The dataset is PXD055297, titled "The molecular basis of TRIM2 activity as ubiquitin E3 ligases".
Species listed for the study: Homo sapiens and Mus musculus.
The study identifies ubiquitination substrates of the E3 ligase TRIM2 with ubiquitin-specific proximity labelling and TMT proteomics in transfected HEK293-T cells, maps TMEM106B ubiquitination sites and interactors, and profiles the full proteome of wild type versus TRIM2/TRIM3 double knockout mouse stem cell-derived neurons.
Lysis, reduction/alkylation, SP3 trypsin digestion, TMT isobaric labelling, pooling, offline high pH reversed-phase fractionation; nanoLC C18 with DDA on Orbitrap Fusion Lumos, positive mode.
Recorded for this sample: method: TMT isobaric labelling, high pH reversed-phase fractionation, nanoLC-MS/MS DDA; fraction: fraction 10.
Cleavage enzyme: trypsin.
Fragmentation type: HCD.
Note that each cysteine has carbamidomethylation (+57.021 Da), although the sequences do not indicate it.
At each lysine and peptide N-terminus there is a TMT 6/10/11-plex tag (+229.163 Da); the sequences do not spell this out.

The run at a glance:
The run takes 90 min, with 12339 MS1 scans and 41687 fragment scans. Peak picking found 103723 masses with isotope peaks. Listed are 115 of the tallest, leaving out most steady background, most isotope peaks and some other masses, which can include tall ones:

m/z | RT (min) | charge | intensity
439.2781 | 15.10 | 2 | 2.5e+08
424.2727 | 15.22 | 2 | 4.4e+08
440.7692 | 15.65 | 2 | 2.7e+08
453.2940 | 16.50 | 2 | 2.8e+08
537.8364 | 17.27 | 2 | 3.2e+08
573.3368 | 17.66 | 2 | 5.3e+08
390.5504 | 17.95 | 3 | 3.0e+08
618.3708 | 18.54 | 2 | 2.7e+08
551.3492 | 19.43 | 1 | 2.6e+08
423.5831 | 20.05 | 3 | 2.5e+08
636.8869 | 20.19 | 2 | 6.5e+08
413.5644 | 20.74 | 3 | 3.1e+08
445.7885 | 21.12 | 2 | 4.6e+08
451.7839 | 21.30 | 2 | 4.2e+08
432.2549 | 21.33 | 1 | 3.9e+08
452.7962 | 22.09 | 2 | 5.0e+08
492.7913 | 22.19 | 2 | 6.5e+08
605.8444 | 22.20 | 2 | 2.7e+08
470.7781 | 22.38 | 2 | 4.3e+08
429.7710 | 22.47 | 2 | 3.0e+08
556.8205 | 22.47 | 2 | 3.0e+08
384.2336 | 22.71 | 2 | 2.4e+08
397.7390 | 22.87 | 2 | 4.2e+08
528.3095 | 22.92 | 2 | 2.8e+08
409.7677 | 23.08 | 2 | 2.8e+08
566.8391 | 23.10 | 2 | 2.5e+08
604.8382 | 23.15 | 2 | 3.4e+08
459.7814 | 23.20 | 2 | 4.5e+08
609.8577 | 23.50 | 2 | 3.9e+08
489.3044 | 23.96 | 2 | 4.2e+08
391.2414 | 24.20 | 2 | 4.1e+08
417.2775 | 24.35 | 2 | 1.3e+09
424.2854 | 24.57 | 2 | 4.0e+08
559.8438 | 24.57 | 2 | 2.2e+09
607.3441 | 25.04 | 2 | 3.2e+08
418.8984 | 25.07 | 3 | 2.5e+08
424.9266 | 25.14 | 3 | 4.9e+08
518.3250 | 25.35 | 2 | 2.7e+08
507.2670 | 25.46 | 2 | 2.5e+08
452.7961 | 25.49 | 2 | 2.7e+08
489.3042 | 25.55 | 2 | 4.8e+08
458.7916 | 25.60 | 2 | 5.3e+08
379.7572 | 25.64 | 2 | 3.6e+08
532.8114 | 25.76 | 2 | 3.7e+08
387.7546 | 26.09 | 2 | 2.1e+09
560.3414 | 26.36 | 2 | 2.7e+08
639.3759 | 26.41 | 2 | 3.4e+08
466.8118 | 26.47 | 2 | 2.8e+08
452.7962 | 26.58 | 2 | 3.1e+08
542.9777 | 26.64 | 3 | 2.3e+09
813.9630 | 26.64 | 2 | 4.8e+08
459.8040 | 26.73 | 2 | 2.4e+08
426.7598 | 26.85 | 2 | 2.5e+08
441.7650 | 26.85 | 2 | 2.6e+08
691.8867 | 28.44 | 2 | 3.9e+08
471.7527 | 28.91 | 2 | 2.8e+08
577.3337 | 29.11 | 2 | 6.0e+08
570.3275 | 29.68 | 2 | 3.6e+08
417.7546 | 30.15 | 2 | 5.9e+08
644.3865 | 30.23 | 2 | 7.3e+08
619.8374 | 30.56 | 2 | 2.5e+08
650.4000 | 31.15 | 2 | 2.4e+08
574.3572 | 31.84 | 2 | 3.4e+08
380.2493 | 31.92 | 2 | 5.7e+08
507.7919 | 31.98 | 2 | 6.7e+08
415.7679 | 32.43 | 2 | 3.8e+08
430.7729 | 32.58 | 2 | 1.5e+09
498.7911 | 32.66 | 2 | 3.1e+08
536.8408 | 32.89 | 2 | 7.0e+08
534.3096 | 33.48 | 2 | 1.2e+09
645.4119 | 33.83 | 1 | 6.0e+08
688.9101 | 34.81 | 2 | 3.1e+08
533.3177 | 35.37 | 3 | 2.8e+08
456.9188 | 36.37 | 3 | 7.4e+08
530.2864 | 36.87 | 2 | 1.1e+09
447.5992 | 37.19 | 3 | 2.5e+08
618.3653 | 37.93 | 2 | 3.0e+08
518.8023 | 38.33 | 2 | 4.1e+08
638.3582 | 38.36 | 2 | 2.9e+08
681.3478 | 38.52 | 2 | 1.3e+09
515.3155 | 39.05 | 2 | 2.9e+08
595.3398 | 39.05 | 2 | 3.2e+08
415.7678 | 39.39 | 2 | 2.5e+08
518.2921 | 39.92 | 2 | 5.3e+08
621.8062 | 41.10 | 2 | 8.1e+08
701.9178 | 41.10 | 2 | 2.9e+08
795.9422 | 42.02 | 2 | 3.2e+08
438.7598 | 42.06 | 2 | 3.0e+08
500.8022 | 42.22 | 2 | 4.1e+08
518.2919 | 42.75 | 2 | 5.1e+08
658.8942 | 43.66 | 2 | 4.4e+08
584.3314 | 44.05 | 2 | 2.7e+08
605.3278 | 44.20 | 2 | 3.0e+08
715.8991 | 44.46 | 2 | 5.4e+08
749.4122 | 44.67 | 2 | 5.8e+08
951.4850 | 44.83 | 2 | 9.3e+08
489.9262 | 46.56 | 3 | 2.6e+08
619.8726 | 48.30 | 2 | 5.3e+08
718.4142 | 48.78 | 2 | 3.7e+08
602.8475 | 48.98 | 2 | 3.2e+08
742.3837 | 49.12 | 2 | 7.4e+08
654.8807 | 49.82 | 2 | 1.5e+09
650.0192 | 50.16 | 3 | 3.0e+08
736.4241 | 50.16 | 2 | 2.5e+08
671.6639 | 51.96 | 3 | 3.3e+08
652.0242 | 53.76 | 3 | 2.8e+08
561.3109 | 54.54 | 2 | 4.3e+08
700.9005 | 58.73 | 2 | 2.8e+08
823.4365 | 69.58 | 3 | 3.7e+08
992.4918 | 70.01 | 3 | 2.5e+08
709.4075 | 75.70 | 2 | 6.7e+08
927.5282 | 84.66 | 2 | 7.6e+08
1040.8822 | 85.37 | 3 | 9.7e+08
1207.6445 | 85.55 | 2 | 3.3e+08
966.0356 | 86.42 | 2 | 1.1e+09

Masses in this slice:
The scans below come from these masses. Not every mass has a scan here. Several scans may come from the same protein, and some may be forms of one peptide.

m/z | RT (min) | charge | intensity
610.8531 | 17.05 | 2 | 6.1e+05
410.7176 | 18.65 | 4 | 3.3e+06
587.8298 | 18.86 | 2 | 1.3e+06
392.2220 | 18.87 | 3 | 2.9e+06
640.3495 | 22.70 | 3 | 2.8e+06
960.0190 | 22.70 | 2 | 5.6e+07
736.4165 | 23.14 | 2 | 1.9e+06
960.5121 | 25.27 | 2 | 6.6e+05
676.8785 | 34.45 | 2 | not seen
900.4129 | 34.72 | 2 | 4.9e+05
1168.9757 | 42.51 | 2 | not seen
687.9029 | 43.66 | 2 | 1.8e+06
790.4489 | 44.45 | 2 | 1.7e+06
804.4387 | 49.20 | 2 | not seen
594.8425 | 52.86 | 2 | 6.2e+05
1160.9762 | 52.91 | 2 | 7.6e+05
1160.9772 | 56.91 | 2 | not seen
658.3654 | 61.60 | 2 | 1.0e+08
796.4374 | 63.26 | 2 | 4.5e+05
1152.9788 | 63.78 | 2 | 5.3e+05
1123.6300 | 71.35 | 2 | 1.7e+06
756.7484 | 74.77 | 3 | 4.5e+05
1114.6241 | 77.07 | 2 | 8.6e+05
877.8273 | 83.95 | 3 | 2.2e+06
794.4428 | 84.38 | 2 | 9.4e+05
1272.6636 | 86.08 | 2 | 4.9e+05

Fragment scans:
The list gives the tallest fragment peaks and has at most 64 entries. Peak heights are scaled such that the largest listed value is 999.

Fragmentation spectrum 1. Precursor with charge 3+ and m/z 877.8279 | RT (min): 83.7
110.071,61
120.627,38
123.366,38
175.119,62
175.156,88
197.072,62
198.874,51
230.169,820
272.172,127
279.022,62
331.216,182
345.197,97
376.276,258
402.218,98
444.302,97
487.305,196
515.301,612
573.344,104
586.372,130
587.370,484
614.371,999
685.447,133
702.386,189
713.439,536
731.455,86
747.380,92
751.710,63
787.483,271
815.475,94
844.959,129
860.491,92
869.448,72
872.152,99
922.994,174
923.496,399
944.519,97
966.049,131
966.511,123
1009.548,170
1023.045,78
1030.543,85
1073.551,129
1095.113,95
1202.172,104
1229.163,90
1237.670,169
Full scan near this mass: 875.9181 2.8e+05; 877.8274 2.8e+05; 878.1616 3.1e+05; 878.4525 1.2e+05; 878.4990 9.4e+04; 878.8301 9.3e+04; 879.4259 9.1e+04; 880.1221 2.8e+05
Leading candidate: TLEELEELGKEDSLPNK
Probability correct: 0.99
From: U3 small nucleolar RNA-associated protein 14 homolog A (Utp14a, Q640M1)
Peak annotations:
- y1, 376.276
- y3, 587.370
- y5, 787.483
- b1, 331.216
- b2, 444.302
- b3, 573.344
- b4, 702.386
- b5, 815.475
- b6, 944.519
- b7, 1073.551
- b12^2, 922.994
- b13^2, 966.511
- b14^2, 1023.045
- precursor-NH3^3, 872.152
- whole tag, 230.169

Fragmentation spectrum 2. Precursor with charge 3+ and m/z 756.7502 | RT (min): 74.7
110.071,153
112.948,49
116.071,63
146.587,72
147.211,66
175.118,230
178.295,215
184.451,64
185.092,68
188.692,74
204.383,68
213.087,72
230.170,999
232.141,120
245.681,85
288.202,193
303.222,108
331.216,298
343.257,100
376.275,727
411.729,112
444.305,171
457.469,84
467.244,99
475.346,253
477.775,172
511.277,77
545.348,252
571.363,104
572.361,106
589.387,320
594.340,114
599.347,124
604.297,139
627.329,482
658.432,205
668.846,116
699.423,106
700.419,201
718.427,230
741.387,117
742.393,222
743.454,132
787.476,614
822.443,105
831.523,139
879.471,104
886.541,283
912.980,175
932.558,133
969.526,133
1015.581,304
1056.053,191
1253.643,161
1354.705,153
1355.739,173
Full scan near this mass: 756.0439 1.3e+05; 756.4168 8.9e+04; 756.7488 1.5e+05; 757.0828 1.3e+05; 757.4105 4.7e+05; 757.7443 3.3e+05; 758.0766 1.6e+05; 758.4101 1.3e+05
Leading candidate: TITLEVEPSDTIENVK, carrying a sodium ion in place of a proton (+21.982 Da) at an undetermined site
Probability correct: 0.90
From: Ubiquitin-ribosomal protein eL40 fusion protein (Uba52, P62984) (or a close relative)
Peak annotations:
- y1, 376.275
- y2, 475.346
- y3, 589.387
- y4, 718.427
- y5, 831.523
- y6, 932.558
- y9, 1253.643
- y9^2, 627.329
- y11^2, 741.387
- y14^2, 912.980
- y15^2, 969.526
- b1, 331.216
- b2, 444.305
- b3, 545.348
- b4, 658.432
- b5, 787.476
- b6, 886.541
- b7, 1015.581
- y3-NH3, 572.361
- y4-H2O, 700.419
- a1, 303.222
- internal-PS, 185.092
- whole tag, 230.170

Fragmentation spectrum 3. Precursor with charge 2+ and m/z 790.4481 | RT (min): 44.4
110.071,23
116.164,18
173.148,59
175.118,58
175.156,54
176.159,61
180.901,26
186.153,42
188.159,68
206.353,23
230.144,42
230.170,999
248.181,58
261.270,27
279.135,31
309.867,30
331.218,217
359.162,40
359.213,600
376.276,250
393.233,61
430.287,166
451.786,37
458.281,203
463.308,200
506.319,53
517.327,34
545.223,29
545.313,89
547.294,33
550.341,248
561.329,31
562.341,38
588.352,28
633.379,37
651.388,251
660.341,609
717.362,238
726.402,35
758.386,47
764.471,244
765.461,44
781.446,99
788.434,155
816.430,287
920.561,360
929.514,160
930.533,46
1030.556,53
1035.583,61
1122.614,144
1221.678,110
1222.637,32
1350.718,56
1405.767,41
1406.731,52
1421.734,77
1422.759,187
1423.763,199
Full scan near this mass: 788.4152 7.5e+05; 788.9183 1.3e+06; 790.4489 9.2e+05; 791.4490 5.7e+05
Leading candidate: EVSDGVLTSSK
Probability correct: 0.99
From: Perilipin-2 (Plin2, P43883)
Peak annotations:
- y1, 376.276
- y2, 463.308
- y3, 550.341
- y4, 651.388
- y5, 764.471
- y7, 920.561
- y8, 1035.583
- y9, 1122.614
- y10, 1221.678
- b1, 359.213
- b2, 458.281
- b3, 545.313
- b4, 660.341
- b5, 717.362
- b6, 816.430
- b7, 929.514
- b8, 1030.556
- y4-H2O, 633.379
- a1, 331.218
- a2, 430.287
- a6, 788.434
- precursor-H2O^2, 781.446
- whole tag, 230.170

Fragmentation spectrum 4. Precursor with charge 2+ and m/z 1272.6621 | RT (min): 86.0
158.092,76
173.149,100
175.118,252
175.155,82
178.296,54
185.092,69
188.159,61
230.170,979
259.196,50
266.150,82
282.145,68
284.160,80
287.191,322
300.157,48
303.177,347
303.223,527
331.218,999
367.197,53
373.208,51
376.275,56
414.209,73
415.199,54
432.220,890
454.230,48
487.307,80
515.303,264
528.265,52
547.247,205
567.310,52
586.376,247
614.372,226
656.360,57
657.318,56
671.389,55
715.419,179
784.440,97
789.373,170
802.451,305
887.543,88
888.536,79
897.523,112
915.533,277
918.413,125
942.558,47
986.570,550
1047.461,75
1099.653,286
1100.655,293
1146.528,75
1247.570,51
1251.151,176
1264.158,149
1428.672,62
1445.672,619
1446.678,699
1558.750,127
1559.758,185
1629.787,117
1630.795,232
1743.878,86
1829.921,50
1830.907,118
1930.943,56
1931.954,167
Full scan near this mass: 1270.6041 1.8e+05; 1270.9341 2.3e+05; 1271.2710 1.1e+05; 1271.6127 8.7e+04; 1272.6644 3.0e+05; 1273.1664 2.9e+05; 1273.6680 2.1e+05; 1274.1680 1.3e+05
Leading candidate: TPSVTSLALPTTVEELEDEGAR
Probability correct: 0.99
From: U3 small nucleolar RNA-associated protein 14 homolog A (Utp14a, Q640M1)
Peak annotations:
- y1, 175.118
- y3, 303.177
- y4, 432.220
- y5, 547.247
- y7, 789.373
- y8, 918.413
- y9, 1047.461
- y10, 1146.528
- y11, 1247.570
- y13, 1445.672
- y14, 1558.750
- y15, 1629.787
- y17, 1829.921
- y18, 1930.943
- b1, 331.218
- b3, 515.303
- b4, 614.372
- b5, 715.419
- b6, 802.451
- b7, 915.533
- b8, 986.570
- b9, 1099.653
- y1-NH3, 158.092
- y4-H2O, 414.209
- b6-H2O, 784.440
- b7-H2O, 897.523
- a1, 303.223
- a3, 487.307
- a4, 586.376
- a7, 887.543
- precursor-NH3^2, 1264.158
- internal-PS, 185.092
- internal-PSV-H2O, 266.150
- internal-PTT-H2O, 282.145
- internal-PSV, 284.160
- internal-PTT, 300.157
- internal-TSLA, 373.208
- internal-PTTVE, 528.265
- whole tag, 230.170
- b9 iso1, 1100.655
- y13 iso1, 1446.678
- y14 iso1, 1559.758

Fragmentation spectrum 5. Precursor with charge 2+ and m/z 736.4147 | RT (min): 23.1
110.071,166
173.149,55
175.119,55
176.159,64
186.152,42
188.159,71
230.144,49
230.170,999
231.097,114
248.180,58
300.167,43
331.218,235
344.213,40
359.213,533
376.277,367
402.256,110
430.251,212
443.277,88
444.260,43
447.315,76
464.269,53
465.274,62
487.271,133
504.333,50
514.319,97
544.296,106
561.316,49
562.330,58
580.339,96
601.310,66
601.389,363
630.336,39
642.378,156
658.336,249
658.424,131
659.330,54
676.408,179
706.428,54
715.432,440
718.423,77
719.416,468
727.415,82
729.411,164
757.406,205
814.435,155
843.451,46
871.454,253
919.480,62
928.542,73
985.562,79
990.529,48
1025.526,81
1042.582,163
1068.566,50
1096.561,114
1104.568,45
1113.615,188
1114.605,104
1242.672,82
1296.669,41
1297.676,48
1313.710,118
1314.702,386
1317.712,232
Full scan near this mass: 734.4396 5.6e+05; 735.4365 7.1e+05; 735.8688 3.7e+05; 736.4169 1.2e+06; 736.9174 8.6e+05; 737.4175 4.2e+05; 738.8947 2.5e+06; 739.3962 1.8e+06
Leading candidate: EAGGGGVGGPGAK
Probability correct: 0.99
From: SERPINE1 mRNA-binding protein 1 (Serbp1, Q9CY58)
Peak annotations:
- y1, 376.277
- y2, 447.315
- y3, 504.333
- y4, 601.389
- y6, 715.432
- y9, 928.542
- y10, 985.562
- y11, 1042.582
- y12, 1113.615
- b1, 359.213
- b2, 430.251
- b3, 487.271
- b4, 544.296
- b5, 601.310
- b6, 658.336
- b7, 757.406
- b8, 814.435
- b9, 871.454
- b11, 1025.526
- b12, 1096.561
- a1, 331.218
- a2, 402.256
- a7, 729.411
- a9, 843.451
- a12, 1068.566
- precursor-H2O^2, 727.415
- whole tag, 230.170

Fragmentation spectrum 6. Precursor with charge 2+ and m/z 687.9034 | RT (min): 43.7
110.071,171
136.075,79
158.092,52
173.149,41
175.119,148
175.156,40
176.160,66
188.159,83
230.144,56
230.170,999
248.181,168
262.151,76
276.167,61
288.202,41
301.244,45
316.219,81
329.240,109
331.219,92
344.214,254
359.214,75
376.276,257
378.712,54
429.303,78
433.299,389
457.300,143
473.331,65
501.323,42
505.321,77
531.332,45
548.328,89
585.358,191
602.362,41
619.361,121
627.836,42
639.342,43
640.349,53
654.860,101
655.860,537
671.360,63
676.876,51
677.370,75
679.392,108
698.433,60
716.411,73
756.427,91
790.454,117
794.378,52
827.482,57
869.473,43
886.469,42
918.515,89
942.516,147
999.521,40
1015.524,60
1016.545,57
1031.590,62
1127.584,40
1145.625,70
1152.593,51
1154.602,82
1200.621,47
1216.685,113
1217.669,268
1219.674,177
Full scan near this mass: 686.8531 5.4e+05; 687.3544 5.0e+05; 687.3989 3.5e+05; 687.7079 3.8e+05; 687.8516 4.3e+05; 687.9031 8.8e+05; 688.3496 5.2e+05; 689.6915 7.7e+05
Leading candidate: NIQLEDGK
Probability correct: 0.99
From: Cytosolic 10-formyltetrahydrofolate dehydrogenase (Aldh1l1, Q8R0Y6)
Peak annotations:
- y1, 376.276
- y2, 433.299
- y3, 548.328
- y4, 677.370
- y5, 790.454
- y6, 918.515
- y7, 1031.590
- b1, 344.214
- b2, 457.300
- b3, 585.358
- b4, 698.433
- b5, 827.482
- b6, 942.516
- b7, 999.521
- a1, 316.219
- a2, 429.303
- precursor-NH3^2, 679.392
- whole tag, 230.170

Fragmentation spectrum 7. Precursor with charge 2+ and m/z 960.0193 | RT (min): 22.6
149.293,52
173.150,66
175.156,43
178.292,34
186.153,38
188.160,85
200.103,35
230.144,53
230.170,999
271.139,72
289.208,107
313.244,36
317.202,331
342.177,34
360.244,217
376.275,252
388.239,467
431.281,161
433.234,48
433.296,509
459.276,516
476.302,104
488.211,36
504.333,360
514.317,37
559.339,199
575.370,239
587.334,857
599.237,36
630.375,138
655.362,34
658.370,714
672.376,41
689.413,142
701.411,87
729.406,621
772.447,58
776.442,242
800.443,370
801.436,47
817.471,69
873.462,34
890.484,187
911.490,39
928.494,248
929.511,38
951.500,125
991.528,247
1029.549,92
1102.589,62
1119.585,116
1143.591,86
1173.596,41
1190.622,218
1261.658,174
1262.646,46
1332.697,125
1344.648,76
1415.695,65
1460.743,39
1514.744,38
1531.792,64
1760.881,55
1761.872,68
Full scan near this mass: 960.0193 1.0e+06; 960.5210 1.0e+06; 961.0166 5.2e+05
Leading candidate: SAAQAAAQTNSNAAGK
Probability correct: 0.99
From: SERPINE1 mRNA-binding protein 1 (Serbp1, Q9CY58)
Peak annotations:
- y1, 376.275
- y2, 433.296
- y3, 504.333
- y4, 575.370
- y5, 689.413
- y6, 776.442
- y7, 890.484
- y8, 991.528
- y9, 1119.585
- y10, 1190.622
- y11, 1261.658
- y12, 1332.697
- y13, 1460.743
- y14, 1531.792
- b1, 317.202
- b2, 388.239
- b3, 459.276
- b4, 587.334
- b5, 658.370
- b6, 729.406
- b7, 800.443
- b8, 928.494
- b9, 1029.549
- b10, 1143.591
- b12, 1344.648
- b13, 1415.695
- y5-NH3, 672.376
- y7-NH3, 873.462
- y10-NH3, 1173.596
- b8-NH3, 911.490
- a1, 289.208
- a2, 360.244
- a3, 431.281
- a4, 559.339
- a5, 630.375
- a6, 701.411
- a7, 772.447
- precursor-NH3^2, 951.500
- internal-AQ, 200.103
- internal-AAQ, 271.139
- internal-AAQA, 342.177
- whole tag, 230.170

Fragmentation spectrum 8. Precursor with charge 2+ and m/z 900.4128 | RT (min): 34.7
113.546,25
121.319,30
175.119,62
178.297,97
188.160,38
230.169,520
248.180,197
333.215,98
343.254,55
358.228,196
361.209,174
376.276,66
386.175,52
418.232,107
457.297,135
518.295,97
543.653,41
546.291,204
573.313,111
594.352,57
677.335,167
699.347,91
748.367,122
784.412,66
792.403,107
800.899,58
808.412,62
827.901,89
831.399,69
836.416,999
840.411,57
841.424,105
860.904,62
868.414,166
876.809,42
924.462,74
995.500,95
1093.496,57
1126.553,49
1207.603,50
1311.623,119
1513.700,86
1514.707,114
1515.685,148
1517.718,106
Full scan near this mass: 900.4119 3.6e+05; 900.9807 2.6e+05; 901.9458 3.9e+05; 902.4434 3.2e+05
Leading candidate: MGQMAM[+15.9949]GGAM[+15.9949]GINNR
Probability correct: 0.99
From: Non-POU domain-containing octamer-binding protein (Nono, Q99K48)
Peak annotations:
- y1, 175.119
- y5, 573.313
- b1, 361.209
- b2, 418.232
- b3, 546.291
- b4, 677.335
- b5, 748.367
- y3-NH3, 386.175
- y9-CH4SO, 841.424
- b6-CH4SO, 831.399
- a1, 333.215
- a3, 518.295
- precursor-CH4SO^2, 868.414
- whole tag, 230.169

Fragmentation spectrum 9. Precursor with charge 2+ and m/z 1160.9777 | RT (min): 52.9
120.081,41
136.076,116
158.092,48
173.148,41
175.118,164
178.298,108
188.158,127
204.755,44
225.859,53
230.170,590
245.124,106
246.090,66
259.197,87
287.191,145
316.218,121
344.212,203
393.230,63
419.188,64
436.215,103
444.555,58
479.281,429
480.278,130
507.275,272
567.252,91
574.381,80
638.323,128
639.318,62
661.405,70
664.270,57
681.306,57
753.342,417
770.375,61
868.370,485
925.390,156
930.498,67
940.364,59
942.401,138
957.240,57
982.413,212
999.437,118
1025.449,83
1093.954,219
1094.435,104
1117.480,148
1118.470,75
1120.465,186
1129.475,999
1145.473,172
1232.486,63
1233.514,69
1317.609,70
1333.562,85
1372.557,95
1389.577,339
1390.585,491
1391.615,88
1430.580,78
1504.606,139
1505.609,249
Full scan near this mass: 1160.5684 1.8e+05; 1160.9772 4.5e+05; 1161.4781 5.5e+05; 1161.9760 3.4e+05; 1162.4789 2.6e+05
Leading candidate: GGYMDDGGYSM[+15.9949]NFNMSSSR
Probability correct: 0.99
From: RNA binding motif protein, X-linked-like-1 (Rbmxl1, Q91VM5)
Peak annotations:
- y1, 175.118
- y4, 436.215
- y5, 567.252
- y8, 942.401
- b1, 287.191
- b2, 344.212
- b3, 507.275
- b4, 638.323
- b5, 753.342
- b6, 868.370
- b7, 925.390
- b8, 982.413
- b9, 1145.473
- y1-NH3, 158.092
- y2-NH3, 245.124
- y4-NH3, 419.188
- y6-NH3, 664.270
- y9-CH4SO, 1025.449
- y13-CH4SO, 1389.577
- y14-CH4SO, 1504.606
- a1, 259.197
- a2, 316.218
- a3, 479.281
- a9, 1117.480
- internal-NM, 246.090
- immonium F, 120.081
- immonium Y, 136.076
- whole tag, 230.170
- y13-CH4SO iso1, 1390.585
- y14-CH4SO iso1, 1505.609

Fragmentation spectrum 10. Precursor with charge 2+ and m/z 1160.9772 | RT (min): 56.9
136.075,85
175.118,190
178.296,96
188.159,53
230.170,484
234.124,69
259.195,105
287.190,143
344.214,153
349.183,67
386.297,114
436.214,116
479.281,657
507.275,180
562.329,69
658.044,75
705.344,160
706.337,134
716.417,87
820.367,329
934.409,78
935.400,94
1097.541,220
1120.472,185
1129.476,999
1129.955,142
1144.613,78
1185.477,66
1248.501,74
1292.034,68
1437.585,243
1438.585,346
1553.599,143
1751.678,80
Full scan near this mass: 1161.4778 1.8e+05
The same precursor as scan 9, but 4 min later. A modification may sit on another residue here, which would move the fragments between the two sites. The peaks in common include that scan's b1, b2, b3, y1 and y4.
Leading candidate: GGYM[+15.9949]DDGGYSMNFNMSSSR
Probability correct: 0.90
From: RNA binding motif protein, X-linked-like-1 (Rbmxl1, Q91VM5)
Peak annotations:
- y1, 175.118
- y3, 349.183
- y4, 436.214
- y13, 1437.585
- b1, 287.190
- b2, 344.214
- b3, 507.275
- b10, 1248.501
- b6-CH4SO, 820.367
- b8-CH4SO, 934.409
- a1, 259.195
- a3, 479.281
- immonium Y, 136.075
- whole tag, 230.170
- y13 iso1, 1438.585

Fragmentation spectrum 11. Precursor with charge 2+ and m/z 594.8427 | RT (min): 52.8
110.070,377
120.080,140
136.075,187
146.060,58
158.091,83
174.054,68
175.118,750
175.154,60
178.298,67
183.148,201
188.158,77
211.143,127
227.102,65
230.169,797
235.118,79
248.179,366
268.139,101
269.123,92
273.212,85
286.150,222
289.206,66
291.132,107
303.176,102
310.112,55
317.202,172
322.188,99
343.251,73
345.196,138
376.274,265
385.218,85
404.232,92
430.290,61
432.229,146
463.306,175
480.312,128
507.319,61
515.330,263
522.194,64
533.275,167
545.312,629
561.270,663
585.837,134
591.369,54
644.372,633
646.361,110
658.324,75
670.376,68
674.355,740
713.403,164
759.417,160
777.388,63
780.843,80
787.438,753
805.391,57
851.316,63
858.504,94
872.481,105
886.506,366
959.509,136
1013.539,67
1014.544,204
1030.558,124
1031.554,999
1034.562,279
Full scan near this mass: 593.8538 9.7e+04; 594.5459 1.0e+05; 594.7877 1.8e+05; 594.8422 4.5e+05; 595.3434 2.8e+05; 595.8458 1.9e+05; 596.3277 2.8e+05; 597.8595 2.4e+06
Leading candidate: SIDEIVQR
Probability correct: 0.99
From: E3 ubiquitin-protein ligase TTC3 (TTC3, P53804, Homo sapiens)
Peak annotations:
- y1, 175.118
- y2, 303.176
- y4, 515.330
- y5, 644.372
- y7, 872.481
- b1, 317.202
- b2, 430.290
- b3, 545.312
- b4, 674.355
- b5, 787.438
- b6, 886.506
- y1-NH3, 158.091
- y2-NH3, 286.150
- y3-NH3, 385.218
- a1, 289.206
- a4, 646.361
- precursor-H2O^2, 585.837
- whole tag, 230.169

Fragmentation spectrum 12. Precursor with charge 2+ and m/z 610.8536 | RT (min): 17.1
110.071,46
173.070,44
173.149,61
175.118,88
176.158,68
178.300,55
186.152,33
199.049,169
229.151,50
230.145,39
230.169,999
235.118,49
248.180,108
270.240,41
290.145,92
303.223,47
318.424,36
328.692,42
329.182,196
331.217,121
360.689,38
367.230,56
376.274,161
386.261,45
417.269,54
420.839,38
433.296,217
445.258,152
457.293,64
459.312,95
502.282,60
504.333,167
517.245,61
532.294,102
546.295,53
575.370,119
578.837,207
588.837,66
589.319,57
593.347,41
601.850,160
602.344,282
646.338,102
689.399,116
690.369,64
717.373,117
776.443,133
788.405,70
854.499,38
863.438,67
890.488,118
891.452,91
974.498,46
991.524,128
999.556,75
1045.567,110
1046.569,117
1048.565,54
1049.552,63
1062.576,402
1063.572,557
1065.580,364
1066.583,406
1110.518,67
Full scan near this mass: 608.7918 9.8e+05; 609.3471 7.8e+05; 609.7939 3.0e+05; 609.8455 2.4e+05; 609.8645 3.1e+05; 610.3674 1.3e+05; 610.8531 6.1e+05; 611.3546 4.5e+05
Against scan 7, this peptide measures about 698.33 Da lighter. Recurring here: that scan's y1, y2, y3, y4, y6 and y7. Shifted by that mass: scan 7's b9 to 331.217 (b1 here), b10 to 445.258 (b2 here), b13 to 717.373 (b5 here).
Leading candidate: TNSNAAGK
Probability correct: 0.99
From: SERPINE1 mRNA-binding protein 1 (Serbp1, Q9CY58)
Peak annotations:
- y1, 376.274
- y2, 433.296
- y3, 504.333
- y4, 575.370
- y6, 776.443
- y7, 890.488
- b1, 331.217
- b2, 445.258
- b3, 532.294
- b4, 646.338
- b5, 717.373
- b6, 788.405
- a1, 303.223
- a2, 417.269
- precursor-H2O^2, 601.850
- precursor-NH3^2, 602.344
- whole tag, 230.169

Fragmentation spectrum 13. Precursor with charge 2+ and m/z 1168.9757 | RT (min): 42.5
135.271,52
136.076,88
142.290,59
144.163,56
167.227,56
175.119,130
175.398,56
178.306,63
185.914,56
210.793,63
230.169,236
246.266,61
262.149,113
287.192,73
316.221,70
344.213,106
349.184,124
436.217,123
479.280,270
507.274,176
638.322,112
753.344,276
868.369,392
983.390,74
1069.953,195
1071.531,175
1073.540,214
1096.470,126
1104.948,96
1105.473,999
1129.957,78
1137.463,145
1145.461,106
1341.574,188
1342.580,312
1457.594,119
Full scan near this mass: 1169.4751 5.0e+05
Against scan 9, the neutral mass is about 16.00 Da heavier. The peaks in common include that scan's b2, b3, b4, b5, b6, b9, y1 and y4.
Leading candidate: GGYMDDGGYSM[+15.9949]NFNM[+15.9949]SSSR
Probability correct: 0.99
From: RNA binding motif protein, X-linked-like-1 (Rbmxl1, Q91VM5)
Peak annotations:
- y1, 175.119
- y2, 262.149
- y3, 349.184
- y4, 436.217
- b1, 287.192
- b2, 344.213
- b3, 507.274
- b4, 638.322
- b5, 753.344
- b6, 868.369
- b9, 1145.461
- a2, 316.221
- a3, 479.280
- immonium Y, 136.076
- whole tag, 230.169

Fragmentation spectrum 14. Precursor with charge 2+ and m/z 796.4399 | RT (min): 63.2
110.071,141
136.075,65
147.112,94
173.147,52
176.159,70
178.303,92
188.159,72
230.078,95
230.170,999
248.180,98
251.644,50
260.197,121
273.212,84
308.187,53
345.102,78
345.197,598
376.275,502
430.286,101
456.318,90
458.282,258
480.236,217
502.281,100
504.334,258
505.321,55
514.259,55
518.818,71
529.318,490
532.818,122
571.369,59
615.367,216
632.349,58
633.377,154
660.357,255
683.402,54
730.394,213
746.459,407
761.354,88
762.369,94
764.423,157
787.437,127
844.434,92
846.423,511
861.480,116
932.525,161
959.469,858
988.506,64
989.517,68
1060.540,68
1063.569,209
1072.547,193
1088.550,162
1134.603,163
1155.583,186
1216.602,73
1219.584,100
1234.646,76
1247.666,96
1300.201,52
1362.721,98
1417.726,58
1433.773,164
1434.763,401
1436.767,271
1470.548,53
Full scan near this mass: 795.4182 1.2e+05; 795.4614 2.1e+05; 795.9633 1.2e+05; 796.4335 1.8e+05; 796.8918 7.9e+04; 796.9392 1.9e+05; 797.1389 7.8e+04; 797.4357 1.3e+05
Leading candidate: DLAMADLEQK
Probability correct: 0.99
From: TNF receptor-associated factor 2 (Traf2, P39429)
Peak annotations:
- y1, 376.275
- y2, 504.334
- y3, 633.377
- y4, 746.459
- y5, 861.480
- y6, 932.525
- y7, 1063.569
- y8, 1134.603
- b1, 345.197
- b2, 458.282
- b3, 529.318
- b4, 660.357
- b6, 846.423
- b8, 1088.550
- b9, 1216.602
- y3-H2O, 615.367
- a2, 430.286
- precursor-H2O^2, 787.437
- whole tag, 230.170

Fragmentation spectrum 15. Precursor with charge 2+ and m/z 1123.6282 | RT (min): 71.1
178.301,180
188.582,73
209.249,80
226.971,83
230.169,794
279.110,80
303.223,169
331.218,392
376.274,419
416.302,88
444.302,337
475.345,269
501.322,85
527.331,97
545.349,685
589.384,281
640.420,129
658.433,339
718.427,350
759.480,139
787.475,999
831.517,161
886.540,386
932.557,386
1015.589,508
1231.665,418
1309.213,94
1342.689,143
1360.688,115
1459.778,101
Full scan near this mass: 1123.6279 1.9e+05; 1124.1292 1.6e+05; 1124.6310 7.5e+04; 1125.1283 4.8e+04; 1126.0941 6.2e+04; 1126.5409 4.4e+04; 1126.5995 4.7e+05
Relative to scan 2, the neutral mass is about 21.99 Da lighter. Recurring here: that scan's b6, b7, y1, y2, y3, y4, y5 and y6. Moved by the same mass: that scan's y9 to 1231.665.
Leading candidate: TITLEVEPSDTIENVK
Probability correct: 0.99
From: Ubiquitin-ribosomal protein eL40 fusion protein (Uba52, P62984) (or a close relative)
Peak annotations:
- y1, 376.274
- y2, 475.345
- y3, 589.384
- y4, 718.427
- y5, 831.517
- y6, 932.557
- y9, 1231.665
- y11, 1459.778
- b1, 331.218
- b2, 444.302
- b3, 545.349
- b4, 658.433
- b5, 787.475
- b6, 886.540
- b7, 1015.589
- y10-H2O, 1342.689
- b3-H2O, 527.331
- b4-H2O, 640.420
- a1, 303.223
- a2, 416.302
- a5, 759.480
- whole tag, 230.169

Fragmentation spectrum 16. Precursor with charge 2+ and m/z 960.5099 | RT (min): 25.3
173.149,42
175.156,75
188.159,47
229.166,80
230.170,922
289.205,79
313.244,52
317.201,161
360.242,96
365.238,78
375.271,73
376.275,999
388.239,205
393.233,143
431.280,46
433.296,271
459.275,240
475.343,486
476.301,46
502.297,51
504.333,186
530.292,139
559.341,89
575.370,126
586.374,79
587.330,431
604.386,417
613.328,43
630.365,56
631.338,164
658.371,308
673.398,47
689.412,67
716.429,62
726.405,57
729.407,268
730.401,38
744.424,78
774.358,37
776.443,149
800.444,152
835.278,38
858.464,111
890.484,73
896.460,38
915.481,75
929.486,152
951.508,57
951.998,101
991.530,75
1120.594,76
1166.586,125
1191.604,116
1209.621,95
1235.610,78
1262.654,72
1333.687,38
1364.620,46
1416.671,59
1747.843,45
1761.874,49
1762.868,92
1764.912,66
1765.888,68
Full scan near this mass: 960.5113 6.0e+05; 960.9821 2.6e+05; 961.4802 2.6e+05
Compared with scan 7, this peptide measures about 0.98 Da heavier. Recurring here: that scan's y1, y2, y3, y4, y5, y6, y7 and y8. Shifted by that mass: that scan's b8 to 929.486, y10 to 1191.604, y11 to 1262.654, y12 to 1333.687.
Leading candidate: SAAQAAAQ[+0.9840]TNSNAAGK
Probability correct: 0.99
From: SERPINE1 mRNA-binding protein 1 (Serbp1, Q9CY58)
Peak annotations:
- y1, 376.275
- y2, 433.296
- y3, 504.333
- y4, 575.370
- y5, 689.412
- y6, 776.443
- y7, 890.484
- y8, 991.530
- y10, 1191.604
- y11, 1262.654
- y12, 1333.687
- b1, 317.201
- b2, 388.239
- b3, 459.275
- b4, 587.330
- b5, 658.371
- b6, 729.407
- b7, 800.444
- b8, 929.486
- a1, 289.205
- a2, 360.242
- a3, 431.280
- a4, 559.341
- precursor-H2O^2, 951.508
- precursor-NH3^2, 951.998
- whole tag, 230.170

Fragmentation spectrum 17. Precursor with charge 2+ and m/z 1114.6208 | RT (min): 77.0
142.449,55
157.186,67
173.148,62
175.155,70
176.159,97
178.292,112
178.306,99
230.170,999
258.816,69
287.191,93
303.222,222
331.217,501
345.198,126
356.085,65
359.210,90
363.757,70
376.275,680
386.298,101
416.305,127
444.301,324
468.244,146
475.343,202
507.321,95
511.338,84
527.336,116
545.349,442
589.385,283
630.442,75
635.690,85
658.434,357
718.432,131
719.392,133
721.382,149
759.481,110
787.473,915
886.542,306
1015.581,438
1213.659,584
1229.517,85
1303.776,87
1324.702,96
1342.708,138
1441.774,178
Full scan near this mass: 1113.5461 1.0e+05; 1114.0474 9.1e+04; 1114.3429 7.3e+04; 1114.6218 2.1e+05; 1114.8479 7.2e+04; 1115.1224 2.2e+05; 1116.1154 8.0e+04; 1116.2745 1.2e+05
Leading candidate: TITLEVEPS[-18.0106]DTIENVK
Probability correct: 0.45
Runners-up: TITLEVEPSD[-18.0106]TIENVK (0.30); TITLEVEPSDT[-18.0106]IENVK (0.10)
Positional isomers that this scan does not fully resolve.
From: Ubiquitin-ribosomal protein eL40 fusion protein (Uba52, P62984) (or a close relative)
Peak annotations under the best match:
- y1, 376.275
- y2, 475.343
- y3, 589.385
- y4, 718.432
- y9, 1213.659
- y10, 1342.708
- y11, 1441.774
- y11^2, 721.382
- b1, 331.217
- b2, 444.301
- b3, 545.349
- b4, 658.434
- b5, 787.473
- b6, 886.542
- b7, 1015.581
- y10-H2O, 1324.702
- b3-H2O, 527.336
- a1, 303.222
- a2, 416.305
- a4, 630.442
- a5, 759.481
- whole tag, 230.170

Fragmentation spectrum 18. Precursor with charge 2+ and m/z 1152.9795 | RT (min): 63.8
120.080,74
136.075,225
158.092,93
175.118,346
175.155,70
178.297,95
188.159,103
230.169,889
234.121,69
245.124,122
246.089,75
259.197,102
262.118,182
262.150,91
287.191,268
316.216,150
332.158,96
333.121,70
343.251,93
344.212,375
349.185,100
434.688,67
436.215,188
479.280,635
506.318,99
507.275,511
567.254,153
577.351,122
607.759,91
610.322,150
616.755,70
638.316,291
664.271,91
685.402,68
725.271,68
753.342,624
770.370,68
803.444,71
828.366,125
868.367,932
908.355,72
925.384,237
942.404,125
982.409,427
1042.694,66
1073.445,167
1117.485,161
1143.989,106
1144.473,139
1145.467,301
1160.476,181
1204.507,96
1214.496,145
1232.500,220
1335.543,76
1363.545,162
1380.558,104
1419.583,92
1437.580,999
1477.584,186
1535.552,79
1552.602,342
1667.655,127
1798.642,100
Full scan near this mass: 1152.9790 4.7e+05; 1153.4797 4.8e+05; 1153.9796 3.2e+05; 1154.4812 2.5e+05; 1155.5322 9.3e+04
Against scan 10, this peptide measures about 16.00 Da lighter. Shared peaks include that scan's b1, b2, b3, y1, y3, y4 and y13. Moved by the same mass: that scan's b10 to 1232.500.
Leading candidate: GGYMDDGGYSMNFNMSSSR
Probability correct: 0.99
From: RNA binding motif protein, X-linked-like-1 (Rbmxl1, Q91VM5)
Peak annotations:
- y1, 175.118
- y2, 262.150
- y3, 349.185
- y4, 436.215
- y5, 567.254
- y7, 828.366
- y8, 942.404
- y9, 1073.445
- y10, 1160.476
- y12, 1380.558
- y13, 1437.580
- y14, 1552.602
- b1, 287.191
- b2, 344.212
- b3, 507.275
- b4, 638.316
- b5, 753.342
- b6, 868.367
- b7, 925.384
- b8, 982.409
- b9, 1145.467
- b10, 1232.500
- b11, 1363.545
- b12, 1477.584
- y1-NH3, 158.092
- y2-NH3, 245.124
- y3-NH3, 332.158
- y6-NH3, 664.271
- y13-H2O, 1419.583
- b10-H2O, 1214.496
- a1, 259.197
- a2, 316.216
- a3, 479.280
- a4, 610.322
- a9, 1117.485
- a10, 1204.507
- a11, 1335.543
- precursor-NH3^2, 1144.473
- internal-NF-CO, 234.121
- internal-MN, 246.089
- internal-NF, 262.118
- internal-SMN, 333.121
- immonium F, 120.080
- immonium Y, 136.075
- whole tag, 230.169

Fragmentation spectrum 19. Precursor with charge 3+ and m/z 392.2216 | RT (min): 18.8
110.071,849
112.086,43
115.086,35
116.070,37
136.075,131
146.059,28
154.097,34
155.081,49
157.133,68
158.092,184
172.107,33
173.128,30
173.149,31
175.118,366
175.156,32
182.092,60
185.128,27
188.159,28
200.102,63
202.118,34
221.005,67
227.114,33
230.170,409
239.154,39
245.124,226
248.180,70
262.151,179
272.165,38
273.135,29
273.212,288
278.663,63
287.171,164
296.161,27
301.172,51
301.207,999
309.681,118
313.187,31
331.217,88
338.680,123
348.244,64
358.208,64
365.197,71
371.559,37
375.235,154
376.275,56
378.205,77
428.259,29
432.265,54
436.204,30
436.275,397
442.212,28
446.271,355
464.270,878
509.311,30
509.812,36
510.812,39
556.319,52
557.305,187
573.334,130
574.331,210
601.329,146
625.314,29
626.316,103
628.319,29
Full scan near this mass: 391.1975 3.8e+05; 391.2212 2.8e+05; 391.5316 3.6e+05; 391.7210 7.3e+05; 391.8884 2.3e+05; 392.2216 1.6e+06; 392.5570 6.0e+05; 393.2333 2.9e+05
Leading candidate: AYHQALSR
Probability correct: 0.99
From: Perilipin-2 (Plin2, P43883)
Peak annotations:
- y1, 175.118
- y2, 262.151
- y3, 375.235
- y4, 446.271
- y5, 574.331
- b1, 301.207
- b2, 464.270
- b3, 601.329
- b3^2, 301.172
- b4^2, 365.197
- y1-NH3, 158.092
- y2-NH3, 245.124
- y3-NH3, 358.208
- y4-H2O, 428.259
- y5-H2O, 556.319
- y5-NH3, 557.305
- y5-H2O^2, 278.663
- a1, 273.212
- a2, 436.275
- a3, 573.334
- internal-AL-CO, 157.133
- internal-QA-CO, 172.107
- internal-AL, 185.128
- internal-QA, 200.102
- internal-QAL, 313.187
- immonium H, 110.071
- immonium R-NH3, 112.086
- immonium Y, 136.075
- whole tag, 230.170

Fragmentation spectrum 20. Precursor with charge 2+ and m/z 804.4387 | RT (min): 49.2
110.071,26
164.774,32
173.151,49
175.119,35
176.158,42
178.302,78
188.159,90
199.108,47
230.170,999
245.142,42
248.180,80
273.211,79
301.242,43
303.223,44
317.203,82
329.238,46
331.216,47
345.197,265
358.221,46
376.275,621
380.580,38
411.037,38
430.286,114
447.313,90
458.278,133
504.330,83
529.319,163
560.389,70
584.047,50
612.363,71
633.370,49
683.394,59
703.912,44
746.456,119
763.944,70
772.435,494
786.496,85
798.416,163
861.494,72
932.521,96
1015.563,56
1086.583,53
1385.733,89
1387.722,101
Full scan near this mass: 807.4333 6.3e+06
Relative to scan 14, this peptide measures about 16.00 Da heavier. The peaks in common include that scan's b2, b3, y1, y2, y3, y4, y5 and y6.
Leading candidate: DLAM[+15.9949]ADLEQK
Probability correct: 0.99
From: TNF receptor-associated factor 2 (Traf2, P39429)
Peak annotations:
- y1, 376.275
- y2, 504.330
- y3, 633.370
- y4, 746.456
- y5, 861.494
- y6, 932.521
- b1, 345.197
- b2, 458.278
- b3, 529.319
- y7-CH4SO, 1015.563
- b5-CH4SO, 683.394
- b6-CH4SO, 798.416
- a1, 317.203
- a2, 430.286
- precursor-CH4SO^2, 772.435
- whole tag, 230.170

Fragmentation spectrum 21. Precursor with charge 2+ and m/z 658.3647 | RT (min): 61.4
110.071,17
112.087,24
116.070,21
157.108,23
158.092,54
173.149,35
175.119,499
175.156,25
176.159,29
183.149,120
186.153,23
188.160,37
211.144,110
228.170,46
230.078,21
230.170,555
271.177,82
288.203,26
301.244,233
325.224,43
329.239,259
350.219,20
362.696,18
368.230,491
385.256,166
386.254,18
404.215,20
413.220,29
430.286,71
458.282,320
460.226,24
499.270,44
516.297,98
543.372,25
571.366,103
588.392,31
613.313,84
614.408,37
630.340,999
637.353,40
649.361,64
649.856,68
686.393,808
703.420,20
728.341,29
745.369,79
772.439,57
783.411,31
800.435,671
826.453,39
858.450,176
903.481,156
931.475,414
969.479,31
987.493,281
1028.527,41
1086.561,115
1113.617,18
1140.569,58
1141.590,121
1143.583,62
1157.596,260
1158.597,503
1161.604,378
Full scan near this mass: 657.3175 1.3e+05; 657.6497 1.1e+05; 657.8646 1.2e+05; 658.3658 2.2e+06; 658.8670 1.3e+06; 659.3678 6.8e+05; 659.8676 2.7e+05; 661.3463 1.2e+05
Leading candidate: VELDNMPLR
Probability correct: 0.99
From: Non-POU domain-containing octamer-binding protein (Nono, Q99K48)
Peak annotations:
- y1, 175.119
- y2, 288.203
- y3, 385.256
- y4, 516.297
- y5, 630.340
- y6, 745.369
- y7, 858.450
- y8, 987.493
- b1, 329.239
- b2, 458.282
- b3, 571.366
- b4, 686.393
- b5, 800.435
- b6, 931.475
- b7, 1028.527
- y1-H2O, 157.108
- y1-NH3, 158.092
- y2-NH3, 271.177
- y3-NH3, 368.230
- y4-NH3, 499.270
- y5-NH3, 613.313
- y6-NH3, 728.341
- y8-H2O, 969.479
- b5-NH3, 783.411
- a1, 301.244
- a2, 430.286
- a3, 543.372
- a5, 772.439
- a6, 903.481
- precursor-H2O^2, 649.361
- precursor-NH3^2, 649.856
- internal-PL-CO, 183.149
- internal-PL, 211.144
- internal-DN, 230.078
- immonium R-NH3, 112.087
- whole tag, 230.170

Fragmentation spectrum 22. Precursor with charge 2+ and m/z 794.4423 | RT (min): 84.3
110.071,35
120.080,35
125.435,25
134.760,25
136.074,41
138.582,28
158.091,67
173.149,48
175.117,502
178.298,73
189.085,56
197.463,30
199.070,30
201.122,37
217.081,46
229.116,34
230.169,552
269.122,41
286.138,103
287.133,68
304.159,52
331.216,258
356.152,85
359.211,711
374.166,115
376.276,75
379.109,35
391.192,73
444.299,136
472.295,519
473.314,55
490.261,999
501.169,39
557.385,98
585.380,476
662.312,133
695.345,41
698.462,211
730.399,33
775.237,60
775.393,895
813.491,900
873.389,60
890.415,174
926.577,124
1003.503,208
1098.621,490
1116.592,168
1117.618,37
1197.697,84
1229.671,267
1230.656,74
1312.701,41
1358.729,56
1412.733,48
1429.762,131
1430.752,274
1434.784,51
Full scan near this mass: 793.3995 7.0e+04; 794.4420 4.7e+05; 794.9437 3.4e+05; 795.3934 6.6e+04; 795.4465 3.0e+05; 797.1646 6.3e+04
Leading candidate: ELLLDIGDVSER
Probability correct: 0.99
From: Fanconi anemia core complex-associated protein 100 (Faap100, A2ACJ2)
Peak annotations:
- y1, 175.117
- y2, 304.159
- y3, 391.192
- y4, 490.261
- y6, 662.312
- y7, 775.393
- y8, 890.415
- y9, 1003.503
- y10, 1116.592
- y11, 1229.671
- b1, 359.211
- b2, 472.295
- b3, 585.380
- b4, 698.462
- b5, 813.491
- b6, 926.577
- b8, 1098.621
- b9, 1197.697
- y1-NH3, 158.091
- y2-NH3, 287.133
- y3-NH3, 374.166
- y8-NH3, 873.389
- a1, 331.216
- a2, 444.299
- a3, 557.385
- internal-SE-CO, 189.085
- internal-SE-H2O, 199.070
- internal-LD-CO, 201.122
- internal-SE, 217.081
- internal-LD, 229.116
- internal-DIG, 286.138
- whole tag, 230.169

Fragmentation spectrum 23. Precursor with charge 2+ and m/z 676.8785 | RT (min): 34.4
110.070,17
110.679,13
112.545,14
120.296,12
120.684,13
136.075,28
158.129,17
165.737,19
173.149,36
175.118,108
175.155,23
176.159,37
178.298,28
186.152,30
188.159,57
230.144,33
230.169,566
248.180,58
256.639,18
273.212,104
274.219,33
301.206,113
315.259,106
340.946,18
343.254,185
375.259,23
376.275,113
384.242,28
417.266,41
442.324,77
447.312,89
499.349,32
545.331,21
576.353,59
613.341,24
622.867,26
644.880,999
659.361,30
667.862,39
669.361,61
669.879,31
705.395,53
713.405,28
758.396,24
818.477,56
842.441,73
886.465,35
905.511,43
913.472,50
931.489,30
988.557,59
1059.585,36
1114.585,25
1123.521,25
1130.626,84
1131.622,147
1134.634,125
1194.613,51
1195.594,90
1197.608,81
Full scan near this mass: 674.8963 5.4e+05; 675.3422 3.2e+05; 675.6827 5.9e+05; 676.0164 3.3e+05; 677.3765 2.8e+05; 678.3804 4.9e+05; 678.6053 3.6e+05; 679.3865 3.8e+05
Leading candidate: AM[+15.9949]SLEEAK
Probability correct: 0.90
From: U3 small nucleolar RNA-associated protein 14 homolog A (Utp14a, Q640M1) (or a close relative)
Peak annotations:
- y1, 376.275
- y2, 447.312
- y3, 576.353
- y4, 705.395
- y5, 818.477
- y6, 905.511
- b1, 301.206
- b2-CH4SO, 384.242
- b5-CH4SO, 713.405
- b6-CH4SO, 842.441
- a1, 273.212
- precursor-CH4SO^2, 644.880
- whole tag, 230.169

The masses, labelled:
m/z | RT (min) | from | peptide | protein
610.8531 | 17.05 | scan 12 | TNSNAAGK | Serbp1
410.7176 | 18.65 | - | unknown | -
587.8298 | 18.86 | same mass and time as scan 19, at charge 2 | AYHQALSR | Plin2
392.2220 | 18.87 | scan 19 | AYHQALSR | Plin2
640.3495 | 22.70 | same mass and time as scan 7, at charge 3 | SAAQAAAQTNSNAAGK | Serbp1
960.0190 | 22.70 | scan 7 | SAAQAAAQTNSNAAGK | Serbp1
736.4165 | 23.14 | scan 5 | EAGGGGVGGPGAK | Serbp1
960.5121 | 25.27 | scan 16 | SAAQAAAQ[+0.9840]TNSNAAGK | Serbp1
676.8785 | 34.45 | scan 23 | AM[+15.9949]SLEEAK | Utp14a (or a close relative)
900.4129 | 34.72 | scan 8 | MGQMAM[+15.9949]GGAM[+15.9949]GINNR | Nono
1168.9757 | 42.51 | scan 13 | GGYMDDGGYSM[+15.9949]NFNM[+15.9949]SSSR | Rbmxl1
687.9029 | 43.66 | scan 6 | NIQLEDGK | Aldh1l1
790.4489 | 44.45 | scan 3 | EVSDGVLTSSK | Plin2
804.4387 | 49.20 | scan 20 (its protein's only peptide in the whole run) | DLAM[+15.9949]ADLEQK | Traf2 (rests on one peptide)
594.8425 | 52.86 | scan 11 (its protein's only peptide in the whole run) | SIDEIVQR | TTC3 (rests on one peptide)
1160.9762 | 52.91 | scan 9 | GGYMDDGGYSM[+15.9949]NFNMSSSR | Rbmxl1
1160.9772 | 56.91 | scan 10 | GGYM[+15.9949]DDGGYSMNFNMSSSR | Rbmxl1
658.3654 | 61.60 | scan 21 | VELDNMPLR | Nono
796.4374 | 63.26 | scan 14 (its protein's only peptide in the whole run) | DLAMADLEQK | Traf2 (rests on one peptide)
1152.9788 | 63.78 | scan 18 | GGYMDDGGYSMNFNMSSSR | Rbmxl1
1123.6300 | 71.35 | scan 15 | TITLEVEPSDTIENVK | Uba52 (or a close relative)
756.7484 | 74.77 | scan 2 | TITLEVEPSDTIENVK plus a sodium ion in place of a proton (+21.982 Da), site not determined | Uba52 (or a close relative)
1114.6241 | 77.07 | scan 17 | TITLEVEPS[-18.0106]DTIENVK (site uncertain) | Uba52 (or a close relative)
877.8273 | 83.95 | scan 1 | TLEELEELGKEDSLPNK | Utp14a
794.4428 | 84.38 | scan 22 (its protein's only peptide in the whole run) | ELLLDIGDVSER | Faap100 (rests on one peptide)
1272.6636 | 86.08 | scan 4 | TPSVTSLALPTTVEELEDEGAR | Utp14a

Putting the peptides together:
- Scans 1, 4 and 23: 3 peptides of U3 small nucleolar RNA-associated protein 14 homolog A (Utp14a, Q640M1). These scans cover residues 214-221, 509-525 and 565-586 of its 767 residues. 1 of the peptides could also come from a close relative.
- Scans 3 and 19: 2 peptides of Perilipin-2 (Plin2, P43883). These scans cover residues 229-236 and 363-373 of its 425 residues.
- Scans 5, 7, 12 and 16: 3 peptides of SERPINE1 mRNA-binding protein 1 (Serbp1, Q9CY58). These scans cover residues 40-68 of its 407 residues.
- Scans 8 and 21: 2 peptides of Non-POU domain-containing octamer-binding protein (Nono, Q99K48). These scans cover residues 129-137 and 386-400 of its 473 residues.